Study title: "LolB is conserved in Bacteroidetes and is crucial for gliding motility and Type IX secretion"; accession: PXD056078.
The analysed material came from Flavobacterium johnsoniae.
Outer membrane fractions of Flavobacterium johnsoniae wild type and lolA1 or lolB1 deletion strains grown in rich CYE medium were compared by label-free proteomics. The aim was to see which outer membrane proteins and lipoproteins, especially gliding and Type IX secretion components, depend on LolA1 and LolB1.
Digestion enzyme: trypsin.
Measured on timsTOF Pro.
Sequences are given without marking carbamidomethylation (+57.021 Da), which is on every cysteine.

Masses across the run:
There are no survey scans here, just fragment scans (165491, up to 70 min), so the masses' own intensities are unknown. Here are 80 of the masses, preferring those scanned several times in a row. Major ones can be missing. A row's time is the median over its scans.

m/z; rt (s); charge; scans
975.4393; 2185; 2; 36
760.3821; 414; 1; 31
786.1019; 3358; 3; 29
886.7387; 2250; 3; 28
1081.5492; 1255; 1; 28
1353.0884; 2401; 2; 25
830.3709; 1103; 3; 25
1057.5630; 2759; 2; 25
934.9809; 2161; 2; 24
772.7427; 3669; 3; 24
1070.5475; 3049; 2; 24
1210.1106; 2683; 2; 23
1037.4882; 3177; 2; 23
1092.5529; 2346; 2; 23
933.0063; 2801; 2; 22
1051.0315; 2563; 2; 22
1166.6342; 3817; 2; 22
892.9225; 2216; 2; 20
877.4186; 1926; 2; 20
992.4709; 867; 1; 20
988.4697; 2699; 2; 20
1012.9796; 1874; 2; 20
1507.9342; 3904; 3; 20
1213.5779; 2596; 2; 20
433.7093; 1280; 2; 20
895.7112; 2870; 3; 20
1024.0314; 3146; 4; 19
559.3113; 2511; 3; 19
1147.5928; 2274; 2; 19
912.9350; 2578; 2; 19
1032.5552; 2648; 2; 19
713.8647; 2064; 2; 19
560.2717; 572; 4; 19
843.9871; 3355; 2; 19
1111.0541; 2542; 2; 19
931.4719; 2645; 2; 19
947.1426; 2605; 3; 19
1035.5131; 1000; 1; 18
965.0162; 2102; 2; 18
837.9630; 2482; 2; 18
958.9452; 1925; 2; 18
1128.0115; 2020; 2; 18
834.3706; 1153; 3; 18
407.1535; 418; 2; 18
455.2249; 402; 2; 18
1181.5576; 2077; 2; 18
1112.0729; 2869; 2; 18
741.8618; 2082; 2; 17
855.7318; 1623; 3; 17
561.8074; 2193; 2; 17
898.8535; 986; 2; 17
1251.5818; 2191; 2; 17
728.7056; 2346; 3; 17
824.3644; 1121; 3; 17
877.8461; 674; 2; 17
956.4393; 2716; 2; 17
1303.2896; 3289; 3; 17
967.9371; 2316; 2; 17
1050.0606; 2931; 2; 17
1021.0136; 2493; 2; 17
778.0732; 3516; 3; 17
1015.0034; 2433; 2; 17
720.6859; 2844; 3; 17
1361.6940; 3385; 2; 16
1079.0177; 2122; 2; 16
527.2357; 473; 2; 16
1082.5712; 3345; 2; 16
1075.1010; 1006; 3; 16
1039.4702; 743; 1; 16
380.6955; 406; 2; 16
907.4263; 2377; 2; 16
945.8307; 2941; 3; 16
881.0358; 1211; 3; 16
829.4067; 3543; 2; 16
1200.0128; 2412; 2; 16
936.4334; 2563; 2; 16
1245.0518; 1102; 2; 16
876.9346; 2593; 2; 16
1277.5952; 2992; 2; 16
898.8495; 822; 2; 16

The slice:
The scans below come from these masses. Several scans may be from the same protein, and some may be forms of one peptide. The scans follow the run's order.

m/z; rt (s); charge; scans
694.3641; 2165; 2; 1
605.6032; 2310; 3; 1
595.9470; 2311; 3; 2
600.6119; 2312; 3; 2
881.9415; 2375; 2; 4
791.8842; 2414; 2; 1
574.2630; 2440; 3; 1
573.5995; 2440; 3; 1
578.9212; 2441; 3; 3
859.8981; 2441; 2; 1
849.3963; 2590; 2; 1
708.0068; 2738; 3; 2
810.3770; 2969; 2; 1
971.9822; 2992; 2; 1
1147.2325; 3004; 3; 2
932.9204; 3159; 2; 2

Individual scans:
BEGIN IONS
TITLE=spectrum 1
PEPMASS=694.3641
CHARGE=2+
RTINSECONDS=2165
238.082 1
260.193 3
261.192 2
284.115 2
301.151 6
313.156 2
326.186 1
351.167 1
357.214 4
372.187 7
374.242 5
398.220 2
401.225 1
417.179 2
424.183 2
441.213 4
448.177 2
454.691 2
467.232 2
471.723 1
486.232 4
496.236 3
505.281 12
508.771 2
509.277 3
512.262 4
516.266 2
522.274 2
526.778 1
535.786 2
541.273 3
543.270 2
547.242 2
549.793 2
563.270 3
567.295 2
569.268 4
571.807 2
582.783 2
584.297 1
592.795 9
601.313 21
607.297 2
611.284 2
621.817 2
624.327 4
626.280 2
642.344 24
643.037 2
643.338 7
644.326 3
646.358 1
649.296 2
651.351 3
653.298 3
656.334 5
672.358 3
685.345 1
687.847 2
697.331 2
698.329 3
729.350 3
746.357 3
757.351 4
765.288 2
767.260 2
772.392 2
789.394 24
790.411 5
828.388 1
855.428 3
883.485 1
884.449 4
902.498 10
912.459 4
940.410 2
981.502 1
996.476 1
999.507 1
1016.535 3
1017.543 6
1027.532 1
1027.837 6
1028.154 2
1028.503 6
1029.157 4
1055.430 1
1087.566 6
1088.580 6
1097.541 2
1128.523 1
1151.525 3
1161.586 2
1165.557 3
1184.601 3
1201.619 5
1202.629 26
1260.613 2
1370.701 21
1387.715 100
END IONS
First choice: SVNANLFHMNLK, 0.99
Peak labels: 260.193 = y(2); 301.151 = b(3); 357.214 = y(3)-17; 372.187 = b(4); 374.242 = y(3); 398.220 = int. LFH; 486.232 = b(5); 496.236 = int. HMNL; 505.281 = y(4); 508.771 = y(8)(2+); 512.262 = int. NLFH; 535.786 = y(9)-17(2+); 592.795 = y(10)-17(2+); 601.313 = y(10)(2+); 642.344 = y(5); 685.345 = prec-18(2+); 729.350 = b(7)-17; 772.392 = y(6)-17; 789.394 = y(6); 902.498 = y(7); 996.476 = b(9)-18; 999.507 = y(8)-17; 1016.535 = y(8); 1087.566 = y(9); 1128.523 = b(10); 1184.601 = y(10)-17; 1201.619 = y(10); 1387.715 = prec

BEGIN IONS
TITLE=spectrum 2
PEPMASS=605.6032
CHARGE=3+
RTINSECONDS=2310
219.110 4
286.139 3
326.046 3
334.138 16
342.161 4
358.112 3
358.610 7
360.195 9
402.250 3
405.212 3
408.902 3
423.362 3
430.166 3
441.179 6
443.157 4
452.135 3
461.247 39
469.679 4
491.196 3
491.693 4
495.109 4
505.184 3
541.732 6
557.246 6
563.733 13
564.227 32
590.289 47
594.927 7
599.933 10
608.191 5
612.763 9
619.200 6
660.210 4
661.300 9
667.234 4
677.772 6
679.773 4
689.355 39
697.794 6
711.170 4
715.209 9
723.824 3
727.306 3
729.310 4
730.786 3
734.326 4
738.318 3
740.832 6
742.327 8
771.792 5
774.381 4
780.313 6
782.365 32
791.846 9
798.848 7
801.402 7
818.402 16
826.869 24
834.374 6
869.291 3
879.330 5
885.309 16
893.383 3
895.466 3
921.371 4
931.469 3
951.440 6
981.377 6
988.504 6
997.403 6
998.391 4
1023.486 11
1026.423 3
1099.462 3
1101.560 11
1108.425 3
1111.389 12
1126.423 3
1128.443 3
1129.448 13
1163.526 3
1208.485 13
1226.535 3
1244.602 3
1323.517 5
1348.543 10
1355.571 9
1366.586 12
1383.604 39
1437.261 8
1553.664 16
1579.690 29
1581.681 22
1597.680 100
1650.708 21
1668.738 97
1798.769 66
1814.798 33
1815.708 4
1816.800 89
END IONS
First choice: none found

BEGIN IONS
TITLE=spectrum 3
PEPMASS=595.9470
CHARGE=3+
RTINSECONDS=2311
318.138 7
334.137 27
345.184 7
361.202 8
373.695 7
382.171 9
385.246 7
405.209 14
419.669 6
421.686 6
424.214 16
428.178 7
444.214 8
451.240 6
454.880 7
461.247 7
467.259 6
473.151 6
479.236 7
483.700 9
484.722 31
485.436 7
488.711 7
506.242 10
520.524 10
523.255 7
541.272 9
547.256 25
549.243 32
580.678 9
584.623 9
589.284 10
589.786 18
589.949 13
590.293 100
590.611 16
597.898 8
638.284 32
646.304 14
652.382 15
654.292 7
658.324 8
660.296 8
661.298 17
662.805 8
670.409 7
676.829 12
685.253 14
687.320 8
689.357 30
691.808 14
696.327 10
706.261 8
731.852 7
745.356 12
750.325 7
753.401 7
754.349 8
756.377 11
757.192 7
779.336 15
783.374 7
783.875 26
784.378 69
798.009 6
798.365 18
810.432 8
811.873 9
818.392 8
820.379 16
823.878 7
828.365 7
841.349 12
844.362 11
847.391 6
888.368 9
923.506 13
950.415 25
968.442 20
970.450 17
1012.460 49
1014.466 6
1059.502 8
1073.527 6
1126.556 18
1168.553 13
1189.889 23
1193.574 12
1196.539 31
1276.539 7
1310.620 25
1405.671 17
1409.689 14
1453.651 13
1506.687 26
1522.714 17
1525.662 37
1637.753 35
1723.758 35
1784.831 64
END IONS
First choice: FADVNNIGLEVETNAR and an aluminium ion in place of three protons (+23.958 Da), position not fixed by the fragments, 0.90
Peak labels: 334.137 = b(3); 345.184 = y(6)(2+); 421.686 = y(7)(2+); 444.214 = y(4)-17; 461.247 = y(4); 547.256 = b(5); 589.949 = prec-18(3+); 590.293 = y(5); 661.298 = b(6); 689.357 = y(6); 756.377 = b(7)-18; 784.378 = y(14)(2+); 1012.460 = y(9); 1196.539 = b(11)

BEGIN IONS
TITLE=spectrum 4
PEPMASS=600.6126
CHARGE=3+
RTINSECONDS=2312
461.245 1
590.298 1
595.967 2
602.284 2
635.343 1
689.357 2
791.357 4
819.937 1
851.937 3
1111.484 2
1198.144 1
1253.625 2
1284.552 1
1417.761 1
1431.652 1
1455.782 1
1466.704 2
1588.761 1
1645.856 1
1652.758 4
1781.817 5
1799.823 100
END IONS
First choice: FADVNNIGLEVETNAR, carrying a calcium ion in place of two protons (+37.947 Da) at an undetermined site, 0.40; else anything else, 0.60
Peak labels: 461.245 = y(4); 590.298 = y(5); 689.357 = y(6); 791.357 = y(14)(2+); 1111.484 = b(10); 1466.704 = y(13); 1652.758 = y(15); 1799.823 = prec

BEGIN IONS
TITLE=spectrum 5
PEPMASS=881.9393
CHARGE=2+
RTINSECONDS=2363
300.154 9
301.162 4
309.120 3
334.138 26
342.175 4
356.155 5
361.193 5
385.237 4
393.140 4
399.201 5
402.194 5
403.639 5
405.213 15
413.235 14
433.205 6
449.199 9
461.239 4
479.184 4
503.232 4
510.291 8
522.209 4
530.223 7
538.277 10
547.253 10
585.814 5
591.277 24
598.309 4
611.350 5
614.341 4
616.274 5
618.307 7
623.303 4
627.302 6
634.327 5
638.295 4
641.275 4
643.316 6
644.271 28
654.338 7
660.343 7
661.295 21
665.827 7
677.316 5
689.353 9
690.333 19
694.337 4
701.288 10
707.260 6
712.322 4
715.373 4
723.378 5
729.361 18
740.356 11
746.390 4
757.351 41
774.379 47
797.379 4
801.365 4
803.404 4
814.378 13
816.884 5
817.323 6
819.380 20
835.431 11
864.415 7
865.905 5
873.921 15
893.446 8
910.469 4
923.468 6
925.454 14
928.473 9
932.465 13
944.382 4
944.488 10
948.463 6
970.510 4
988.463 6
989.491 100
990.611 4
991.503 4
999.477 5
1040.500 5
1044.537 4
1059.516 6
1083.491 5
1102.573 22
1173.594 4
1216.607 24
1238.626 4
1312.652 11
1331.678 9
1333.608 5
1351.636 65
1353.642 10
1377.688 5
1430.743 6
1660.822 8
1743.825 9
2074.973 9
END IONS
Against scan 3, the neutral mass is about 22.96 Da lighter. Shared peaks include scan 3's b(3), b(5) and b(6). Moved by the same mass: that scan's y(9) to 989.491.
First choice: FADVNNIGLEVETN(+0.98)AR, 0.75; else anything else, 0.25
Peak labels: 300.154 = int. GLE; 334.138 = b(3); 342.175 = int. NNI; 399.201 = int. NNIG; 405.213 = a(4); 433.205 = b(4); 530.223 = b(5)-17; 547.253 = b(5); 591.277 = y(5); 644.271 = b(6)-17; 661.295 = b(6); 665.827 = y(12)(2+); 690.333 = y(6); 715.373 = y(13)(2+); 757.351 = b(7)-17; 774.379 = b(7); 801.365 = y(7)-18; 814.378 = b(8)-17; 819.380 = y(7); 932.465 = y(8); 944.488 = b(9); 989.491 = y(9); 1102.573 = y(10); 1216.607 = y(11); 1312.652 = y(12)-18

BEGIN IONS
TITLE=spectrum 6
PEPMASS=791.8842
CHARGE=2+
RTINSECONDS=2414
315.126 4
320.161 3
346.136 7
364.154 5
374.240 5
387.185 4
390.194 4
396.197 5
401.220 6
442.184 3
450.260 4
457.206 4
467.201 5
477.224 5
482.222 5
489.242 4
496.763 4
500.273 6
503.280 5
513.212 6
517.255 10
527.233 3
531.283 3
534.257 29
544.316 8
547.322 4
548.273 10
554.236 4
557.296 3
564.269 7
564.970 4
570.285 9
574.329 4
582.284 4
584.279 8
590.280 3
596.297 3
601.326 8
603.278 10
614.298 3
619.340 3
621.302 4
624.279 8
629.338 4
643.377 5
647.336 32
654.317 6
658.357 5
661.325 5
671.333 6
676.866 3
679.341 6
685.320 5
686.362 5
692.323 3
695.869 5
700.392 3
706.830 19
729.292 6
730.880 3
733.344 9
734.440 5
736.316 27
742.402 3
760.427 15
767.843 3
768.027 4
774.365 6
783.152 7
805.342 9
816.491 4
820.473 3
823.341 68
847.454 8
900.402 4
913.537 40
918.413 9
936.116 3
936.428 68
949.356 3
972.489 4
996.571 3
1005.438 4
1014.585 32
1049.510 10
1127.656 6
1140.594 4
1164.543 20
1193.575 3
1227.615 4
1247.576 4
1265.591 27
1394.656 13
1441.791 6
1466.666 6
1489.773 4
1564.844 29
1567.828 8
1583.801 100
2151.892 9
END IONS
First choice: VAFTDILSDGSSENK, 0.99
Peak labels: 320.161 = int. AFT; 390.194 = y(3); 401.220 = b(4)-18; 477.224 = y(4); 534.257 = b(5); 564.269 = y(5); 603.278 = y(6)-18; 624.279 = y(12)-18(2+); 629.338 = b(6)-18; 647.336 = b(6); 706.830 = y(13)(2+); 733.344 = y(14)-18(2+); 736.316 = y(7); 742.402 = b(7)-18; 760.427 = b(7); 805.342 = y(8)-18; 823.341 = y(8); 847.454 = b(8); 918.413 = y(9)-18; 936.428 = y(9); 1049.510 = y(10); 1164.543 = y(11); 1193.575 = b(12); 1247.576 = y(12)-18; 1265.591 = y(12); 1394.656 = y(13)-18; 1466.666 = y(14)-17

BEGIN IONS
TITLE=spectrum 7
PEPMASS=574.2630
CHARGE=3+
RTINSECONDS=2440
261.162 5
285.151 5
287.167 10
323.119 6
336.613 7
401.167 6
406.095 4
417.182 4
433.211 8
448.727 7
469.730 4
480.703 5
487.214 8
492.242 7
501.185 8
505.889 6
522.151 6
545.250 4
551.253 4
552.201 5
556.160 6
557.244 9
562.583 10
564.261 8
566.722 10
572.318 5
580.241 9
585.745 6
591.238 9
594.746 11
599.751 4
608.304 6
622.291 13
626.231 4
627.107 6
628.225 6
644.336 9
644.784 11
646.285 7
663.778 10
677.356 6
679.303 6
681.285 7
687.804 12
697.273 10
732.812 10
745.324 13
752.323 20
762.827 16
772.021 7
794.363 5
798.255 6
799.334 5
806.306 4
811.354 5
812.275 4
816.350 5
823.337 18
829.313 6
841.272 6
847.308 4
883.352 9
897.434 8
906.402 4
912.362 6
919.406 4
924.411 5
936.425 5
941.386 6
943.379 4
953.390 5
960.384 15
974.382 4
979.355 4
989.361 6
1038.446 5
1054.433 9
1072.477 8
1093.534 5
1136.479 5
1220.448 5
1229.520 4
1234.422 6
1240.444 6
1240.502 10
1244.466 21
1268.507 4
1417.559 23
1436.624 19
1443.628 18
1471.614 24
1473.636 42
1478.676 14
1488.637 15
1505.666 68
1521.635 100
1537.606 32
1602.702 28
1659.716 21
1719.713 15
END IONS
First choice: unassigned

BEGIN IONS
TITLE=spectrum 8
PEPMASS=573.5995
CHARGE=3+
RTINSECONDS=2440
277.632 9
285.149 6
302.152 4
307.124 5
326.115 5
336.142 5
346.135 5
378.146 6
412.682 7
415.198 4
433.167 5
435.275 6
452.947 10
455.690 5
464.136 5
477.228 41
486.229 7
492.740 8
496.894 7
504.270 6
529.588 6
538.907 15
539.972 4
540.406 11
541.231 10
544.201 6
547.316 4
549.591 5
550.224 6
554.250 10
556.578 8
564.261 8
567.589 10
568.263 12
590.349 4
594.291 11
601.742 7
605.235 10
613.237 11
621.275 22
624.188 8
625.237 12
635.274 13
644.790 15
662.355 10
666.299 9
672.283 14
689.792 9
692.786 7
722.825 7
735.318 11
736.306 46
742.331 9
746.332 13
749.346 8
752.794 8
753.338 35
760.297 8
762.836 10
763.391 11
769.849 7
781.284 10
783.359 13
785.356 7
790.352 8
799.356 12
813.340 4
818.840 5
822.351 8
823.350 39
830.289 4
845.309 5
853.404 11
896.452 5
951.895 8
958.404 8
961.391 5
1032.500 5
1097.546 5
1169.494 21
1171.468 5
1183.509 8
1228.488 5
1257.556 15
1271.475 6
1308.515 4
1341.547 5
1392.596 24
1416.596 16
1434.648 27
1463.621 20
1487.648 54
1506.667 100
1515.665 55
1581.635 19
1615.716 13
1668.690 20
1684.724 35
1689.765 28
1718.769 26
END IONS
Compared with scan 6, this peptide measures about 136.02 Da heavier. Shared peaks include that scan's y(4), y(5), y(7) and y(8). Shifted by that mass: that scan's b(6) to 783.359 (b(7) here), b(7) to 896.452 (b(8) here).
First choice: NVAFTDILSDGSSENK and a sodium ion in place of a proton (+21.982 Da), position not fixed by the fragments, 0.90
Peak labels: 415.198 = b(4)-17; 477.228 = y(4); 564.261 = y(5); 567.589 = prec-18(3+); 621.275 = y(6); 635.274 = y(12)-18(2+); 736.306 = y(7); 753.338 = y(14)(2+); 783.359 = b(7); 823.350 = y(8); 896.452 = b(8); 1032.500 = y(10)-17; 1169.494 = y(11)-17; 1434.648 = y(13); 1487.648 = y(14)-18; 1718.769 = prec

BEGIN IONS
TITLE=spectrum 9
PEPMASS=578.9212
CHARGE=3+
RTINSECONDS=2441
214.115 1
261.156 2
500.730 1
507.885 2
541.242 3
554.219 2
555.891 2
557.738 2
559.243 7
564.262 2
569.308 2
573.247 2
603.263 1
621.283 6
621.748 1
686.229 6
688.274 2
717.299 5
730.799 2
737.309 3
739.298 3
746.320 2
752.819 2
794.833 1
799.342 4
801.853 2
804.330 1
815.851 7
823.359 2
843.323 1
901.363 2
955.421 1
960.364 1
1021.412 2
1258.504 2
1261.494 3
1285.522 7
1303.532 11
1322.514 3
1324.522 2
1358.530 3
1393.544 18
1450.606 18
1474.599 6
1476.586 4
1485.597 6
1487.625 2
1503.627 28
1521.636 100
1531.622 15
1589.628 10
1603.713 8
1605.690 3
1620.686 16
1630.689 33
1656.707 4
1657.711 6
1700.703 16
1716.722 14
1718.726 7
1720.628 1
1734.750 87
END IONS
Against scan 8, the neutral mass is about 15.97 Da heavier. Recurring here: scan 8's y(5), y(6) and y(8). Moved by the same mass: that scan's b(7) to 799.342, y(13) to 1450.606.
First choice: NVAFTDILSDGSSENK + a calcium ion in place of two protons (+37.947 Da) (site open), 0.90
Peak labels: 214.115 = b(2); 261.156 = y(2); 507.885 = y(14)(3+); 564.262 = y(5); 573.247 = prec-17(3+); 603.263 = y(6)-18; 621.283 = y(6); 717.299 = y(13)-17(2+); 752.819 = y(14)-17(2+); 799.342 = b(7); 801.853 = y(15)-18(2+); 823.359 = y(8); 1258.504 = b(12); 1285.522 = y(12)-18; 1303.532 = y(12); 1450.606 = y(13); 1474.599 = b(14); 1503.627 = y(14)-18; 1521.636 = y(14); 1620.686 = y(15); 1734.750 = prec

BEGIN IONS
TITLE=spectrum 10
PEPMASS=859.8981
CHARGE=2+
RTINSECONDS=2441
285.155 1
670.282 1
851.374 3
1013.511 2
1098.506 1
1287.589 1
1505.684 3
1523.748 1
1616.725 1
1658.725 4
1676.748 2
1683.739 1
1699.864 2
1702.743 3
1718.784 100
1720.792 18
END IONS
First choice: NVAFTDILSDGSSENK + a sodium ion in place of a proton (+21.982 Da) (site open), 0.40; else anything else, 0.60
Peak labels: 285.155 = b(3); 851.374 = prec-17(2+); 1098.506 = b(10); 1287.589 = y(12); 1505.684 = y(14); 1718.784 = prec

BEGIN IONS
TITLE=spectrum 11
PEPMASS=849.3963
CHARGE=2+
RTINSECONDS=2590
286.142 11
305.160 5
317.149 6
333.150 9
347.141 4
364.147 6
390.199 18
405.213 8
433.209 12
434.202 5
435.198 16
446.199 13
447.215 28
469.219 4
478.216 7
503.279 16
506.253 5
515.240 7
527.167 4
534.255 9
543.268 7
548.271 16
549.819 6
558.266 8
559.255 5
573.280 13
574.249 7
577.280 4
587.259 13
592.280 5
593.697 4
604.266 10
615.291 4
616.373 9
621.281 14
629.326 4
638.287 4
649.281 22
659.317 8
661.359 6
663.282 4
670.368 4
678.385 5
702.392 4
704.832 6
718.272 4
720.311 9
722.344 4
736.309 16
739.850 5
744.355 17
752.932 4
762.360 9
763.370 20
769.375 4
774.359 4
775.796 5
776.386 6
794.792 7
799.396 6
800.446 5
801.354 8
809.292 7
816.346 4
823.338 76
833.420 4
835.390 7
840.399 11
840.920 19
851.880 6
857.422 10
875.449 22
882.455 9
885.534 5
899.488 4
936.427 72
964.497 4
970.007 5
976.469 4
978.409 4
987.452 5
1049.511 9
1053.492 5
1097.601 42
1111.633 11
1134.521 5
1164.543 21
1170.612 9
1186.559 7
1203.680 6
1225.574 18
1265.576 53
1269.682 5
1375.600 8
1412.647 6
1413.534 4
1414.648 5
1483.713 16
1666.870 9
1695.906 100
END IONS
Relative to scan 8, this peptide measures about 21.00 Da lighter. Shared peaks include that scan's y(6), y(7) and y(8). Shifted by that mass: that scan's b(7) to 762.360, b(8) to 875.449.
First choice: N(+0.98)VAFTDILSDGSSENK, 0.98
Peak labels: 286.142 = b(3); 364.147 = int. FTD; 390.199 = y(3); 405.213 = a(4); 433.209 = b(4); 534.255 = b(5); 574.249 = y(11)-17(2+); 604.266 = y(6)-17; 621.281 = y(6); 649.281 = b(6); 736.309 = y(7); 744.355 = b(7)-18; 762.360 = b(7); 823.338 = y(8); 840.399 = prec-18(2+); 875.449 = b(8); 936.427 = y(9); 1049.511 = y(10); 1134.521 = b(11); 1164.543 = y(11); 1265.576 = y(12); 1412.647 = y(13); 1483.713 = y(14)

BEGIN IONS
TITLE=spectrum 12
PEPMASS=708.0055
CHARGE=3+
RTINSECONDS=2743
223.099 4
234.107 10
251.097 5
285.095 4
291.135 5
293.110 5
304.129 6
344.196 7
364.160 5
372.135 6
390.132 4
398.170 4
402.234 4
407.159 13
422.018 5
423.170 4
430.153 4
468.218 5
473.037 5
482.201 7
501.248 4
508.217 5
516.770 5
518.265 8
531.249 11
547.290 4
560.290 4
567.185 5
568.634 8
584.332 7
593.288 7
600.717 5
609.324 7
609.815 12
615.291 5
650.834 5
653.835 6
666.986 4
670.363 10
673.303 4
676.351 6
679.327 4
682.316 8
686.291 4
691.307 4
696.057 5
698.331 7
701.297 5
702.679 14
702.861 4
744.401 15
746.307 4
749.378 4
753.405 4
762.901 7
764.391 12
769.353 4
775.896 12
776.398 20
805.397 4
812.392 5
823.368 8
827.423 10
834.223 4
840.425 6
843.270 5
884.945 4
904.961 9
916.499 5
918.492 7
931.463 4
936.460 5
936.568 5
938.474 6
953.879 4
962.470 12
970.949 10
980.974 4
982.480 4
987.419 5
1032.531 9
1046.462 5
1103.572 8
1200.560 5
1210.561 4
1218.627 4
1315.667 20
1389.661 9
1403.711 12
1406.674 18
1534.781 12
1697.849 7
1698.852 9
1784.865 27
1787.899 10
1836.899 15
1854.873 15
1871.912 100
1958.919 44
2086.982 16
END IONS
First choice: YSSSFFSVNANLFHM(+15.99)NLK, 0.99
Peak labels: 407.159 = b(4)-18; 516.770 = y(8)(2+); 701.297 = b(6)-18; 775.896 = y(13)(2+); 776.398 = y(13)(2+)+i; 805.397 = y(6); 840.425 = y(14)-18(2+); 918.492 = y(7); 936.460 = y(16)(2+); 1032.531 = y(8); 1103.572 = y(9); 1403.711 = y(12); 1697.849 = y(14); 1698.852 = y(14)+i; 1784.865 = y(15); 1854.873 = y(16)-17; 1871.912 = y(16); 1958.919 = y(17)

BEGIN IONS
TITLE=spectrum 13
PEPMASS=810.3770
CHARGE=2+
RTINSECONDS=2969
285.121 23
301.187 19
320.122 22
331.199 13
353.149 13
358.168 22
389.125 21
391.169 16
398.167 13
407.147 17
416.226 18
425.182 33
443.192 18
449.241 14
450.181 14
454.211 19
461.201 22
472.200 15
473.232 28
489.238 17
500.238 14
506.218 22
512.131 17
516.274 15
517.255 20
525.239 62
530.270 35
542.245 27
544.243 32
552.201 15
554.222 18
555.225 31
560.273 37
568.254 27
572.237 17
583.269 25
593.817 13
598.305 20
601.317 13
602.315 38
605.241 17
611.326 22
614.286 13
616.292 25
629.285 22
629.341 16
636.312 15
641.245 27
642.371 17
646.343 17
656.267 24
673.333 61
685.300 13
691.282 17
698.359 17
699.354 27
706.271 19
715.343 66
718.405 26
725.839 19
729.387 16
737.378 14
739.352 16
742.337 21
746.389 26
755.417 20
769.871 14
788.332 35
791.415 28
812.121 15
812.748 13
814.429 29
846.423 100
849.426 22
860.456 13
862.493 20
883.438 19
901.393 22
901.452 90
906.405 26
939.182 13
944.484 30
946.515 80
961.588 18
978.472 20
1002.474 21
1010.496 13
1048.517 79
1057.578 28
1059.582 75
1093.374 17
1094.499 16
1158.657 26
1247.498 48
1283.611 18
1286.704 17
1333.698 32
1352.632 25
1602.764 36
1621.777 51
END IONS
Against scan 12, this peptide measures about 502.26 Da lighter. Shifted by that mass: scan 12's y(7) to 416.226 (y(3) here), y(8) to 530.270 (y(4) here), y(9) to 601.317 (y(5) here), y(12) to 901.452 (y(8) here).
First choice: YSSSFFSVNANLFH, 0.99
Peak labels: 320.122 = b(3)-18; 416.226 = y(3); 530.270 = y(4); 544.243 = a(5); 554.222 = b(5)-18; 572.237 = b(5); 598.305 = y(10)(2+); 601.317 = y(5); 715.343 = y(6); 788.332 = b(7)-18; 814.429 = y(7); 883.438 = y(8)-18; 901.452 = y(8); 1048.517 = y(9); 1352.632 = y(12)-17

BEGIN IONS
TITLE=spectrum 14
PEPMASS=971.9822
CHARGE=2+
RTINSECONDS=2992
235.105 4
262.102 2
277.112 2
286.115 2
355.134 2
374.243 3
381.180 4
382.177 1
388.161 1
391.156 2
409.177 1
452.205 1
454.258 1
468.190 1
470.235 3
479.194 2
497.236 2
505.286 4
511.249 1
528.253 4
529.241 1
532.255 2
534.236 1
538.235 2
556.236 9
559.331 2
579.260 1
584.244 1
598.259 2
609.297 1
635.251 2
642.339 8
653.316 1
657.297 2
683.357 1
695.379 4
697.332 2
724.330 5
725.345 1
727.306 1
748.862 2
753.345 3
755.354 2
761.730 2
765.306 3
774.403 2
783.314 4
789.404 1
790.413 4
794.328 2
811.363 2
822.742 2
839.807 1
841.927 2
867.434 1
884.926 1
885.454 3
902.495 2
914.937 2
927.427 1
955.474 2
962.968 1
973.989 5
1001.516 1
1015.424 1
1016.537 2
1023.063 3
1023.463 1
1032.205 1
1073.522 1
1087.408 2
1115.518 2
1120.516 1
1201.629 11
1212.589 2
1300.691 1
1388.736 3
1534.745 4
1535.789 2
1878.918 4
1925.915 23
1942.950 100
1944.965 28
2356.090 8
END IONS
Compared with scan 1, the neutral mass is about 555.24 Da heavier. The peaks in common include that scan's y(3), y(4), y(5), y(6), y(7), y(8) and y(10). Moved by the same mass: scan 1's b(4) to 927.427 (b(9) here).
First choice: SSSFFSVNANLFHMNLK, 0.99
Peak labels: 262.102 = b(3); 374.243 = y(3); 381.180 = a(4); 391.156 = b(4)-18; 409.177 = b(4); 505.286 = y(4); 538.235 = b(5)-18; 556.236 = b(5); 642.339 = y(5); 724.330 = b(7)-18; 789.404 = y(6); 885.454 = y(7)-17; 902.495 = y(7); 927.427 = b(9); 962.968 = prec-18(2+); 1016.537 = y(8); 1023.463 = b(10)-18; 1201.629 = y(10); 1300.691 = y(11); 1942.950 = prec

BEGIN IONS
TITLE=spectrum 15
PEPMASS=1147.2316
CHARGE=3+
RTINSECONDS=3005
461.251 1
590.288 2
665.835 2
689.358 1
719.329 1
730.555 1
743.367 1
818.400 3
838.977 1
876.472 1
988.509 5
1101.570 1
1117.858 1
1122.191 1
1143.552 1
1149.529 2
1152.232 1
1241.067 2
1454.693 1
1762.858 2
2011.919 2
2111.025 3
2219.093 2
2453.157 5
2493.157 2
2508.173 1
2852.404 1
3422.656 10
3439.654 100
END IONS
Relative to scan 3, the neutral mass is about 1653.85 Da heavier. The peaks in common include scan 3's y(4), y(5) and y(6).
First choice: NVAFTDILSDGSSENKFADVNNIGLEVETNAR, 0.90
Peak labels: 461.251 = y(4); 590.288 = y(5); 689.358 = y(6); 743.367 = b(7)-18; 818.400 = y(7); 988.509 = y(9); 1101.570 = y(10); 2011.919 = b(19); 2111.025 = b(20); 3439.654 = prec

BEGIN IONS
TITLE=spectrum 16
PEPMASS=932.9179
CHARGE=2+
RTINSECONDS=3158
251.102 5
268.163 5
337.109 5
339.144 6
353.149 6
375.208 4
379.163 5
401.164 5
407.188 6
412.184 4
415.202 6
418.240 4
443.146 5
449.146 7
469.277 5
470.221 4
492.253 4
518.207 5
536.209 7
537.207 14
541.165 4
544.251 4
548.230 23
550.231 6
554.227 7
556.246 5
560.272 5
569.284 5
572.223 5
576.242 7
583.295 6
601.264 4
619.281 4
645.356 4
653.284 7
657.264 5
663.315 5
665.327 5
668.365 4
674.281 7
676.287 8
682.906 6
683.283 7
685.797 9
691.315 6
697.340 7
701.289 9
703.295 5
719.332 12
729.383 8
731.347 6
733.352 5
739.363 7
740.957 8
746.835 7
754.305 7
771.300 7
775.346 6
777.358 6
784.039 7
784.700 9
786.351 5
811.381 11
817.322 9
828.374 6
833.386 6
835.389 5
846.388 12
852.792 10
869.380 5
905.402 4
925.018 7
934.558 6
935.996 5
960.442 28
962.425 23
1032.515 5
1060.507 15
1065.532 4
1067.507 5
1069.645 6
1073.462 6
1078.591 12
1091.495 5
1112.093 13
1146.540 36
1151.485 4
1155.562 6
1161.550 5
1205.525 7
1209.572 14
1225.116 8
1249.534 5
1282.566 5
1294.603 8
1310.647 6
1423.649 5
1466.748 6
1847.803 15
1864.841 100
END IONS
Compared with scan 13, the neutral mass is about 245.08 Da heavier. Shifted by that mass: scan 13's y(4) to 775.346 (y(6) here), y(5) to 846.388 (y(7) here), y(6) to 960.442 (y(8) here), y(8) to 1146.540 (y(10) here).
First choice: YSSSFFSVNANLFHMN, 0.90
Peak labels: 251.102 = b(2); 401.164 = y(3); 548.230 = y(4); 554.227 = b(5)-18; 701.289 = b(6)-18; 775.346 = y(6); 846.388 = y(7); 905.402 = b(8); 960.442 = y(8); 1073.462 = b(10)-17; 1146.540 = y(10); 1423.649 = y(12)-17; 1864.841 = prec

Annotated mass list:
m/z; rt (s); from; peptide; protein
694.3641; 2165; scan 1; SVNANLFHMNLK; Outer membrane receptor proteins, mostly Fe transport (A0A1M5H4G5)
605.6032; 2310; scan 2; not assigned; -
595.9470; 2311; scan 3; FADVNNIGLEVETNAR and an aluminium ion in place of three protons (+23.958 Da), position not fixed by the fragments; Outer membrane receptor proteins, mostly Fe transport (A0A1M5H4G5)
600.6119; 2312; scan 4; FADVNNIGLEVETNAR plus a calcium ion in place of two protons (+37.947 Da), site not determined (only a guess); Outer membrane receptor proteins, mostly Fe transport (A0A1M5H4G5), if the peptide is right
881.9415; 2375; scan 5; FADVNNIGLEVETN(+0.98)AR (uncertain); Outer membrane receptor proteins, mostly Fe transport (A0A1M5H4G5), if the peptide is right
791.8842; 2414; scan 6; VAFTDILSDGSSENK; Outer membrane receptor proteins, mostly Fe transport (A0A1M5H4G5)
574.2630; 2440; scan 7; not assigned; -
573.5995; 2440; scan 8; NVAFTDILSDGSSENK + a sodium ion in place of a proton (+21.982 Da) (site open); Outer membrane receptor proteins, mostly Fe transport (A0A1M5H4G5)
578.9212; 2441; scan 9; NVAFTDILSDGSSENK with a calcium ion in place of two protons (+37.947 Da) (unlocalised); Outer membrane receptor proteins, mostly Fe transport (A0A1M5H4G5)
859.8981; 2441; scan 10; NVAFTDILSDGSSENK with a sodium ion in place of a proton (+21.982 Da); the site is not settled (only a guess); Outer membrane receptor proteins, mostly Fe transport (A0A1M5H4G5), if the peptide is right
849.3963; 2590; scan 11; N(+0.98)VAFTDILSDGSSENK; Outer membrane receptor proteins, mostly Fe transport (A0A1M5H4G5)
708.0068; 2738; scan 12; YSSSFFSVNANLFHM(+15.99)NLK; Outer membrane receptor proteins, mostly Fe transport (A0A1M5H4G5)
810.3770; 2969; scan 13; YSSSFFSVNANLFH; Outer membrane receptor proteins, mostly Fe transport (A0A1M5H4G5)
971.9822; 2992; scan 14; SSSFFSVNANLFHMNLK; Outer membrane receptor proteins, mostly Fe transport (A0A1M5H4G5)
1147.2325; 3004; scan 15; NVAFTDILSDGSSENKFADVNNIGLEVETNAR; Outer membrane receptor proteins, mostly Fe transport (A0A1M5H4G5)
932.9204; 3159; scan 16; YSSSFFSVNANLFHMN; Outer membrane receptor proteins, mostly Fe transport (A0A1M5H4G5)

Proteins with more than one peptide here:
- Scans 1, 3, 6, 8, 9, 11, 12, 13, 14, 15 and 16: 9 peptides of Outer membrane receptor proteins, mostly Fe transport (SAMN05444388_101690, A0A1M5H4G5). These scans cover residues 685-734 of its 879 residues. Scans 4, 5 and 10 may belong here too.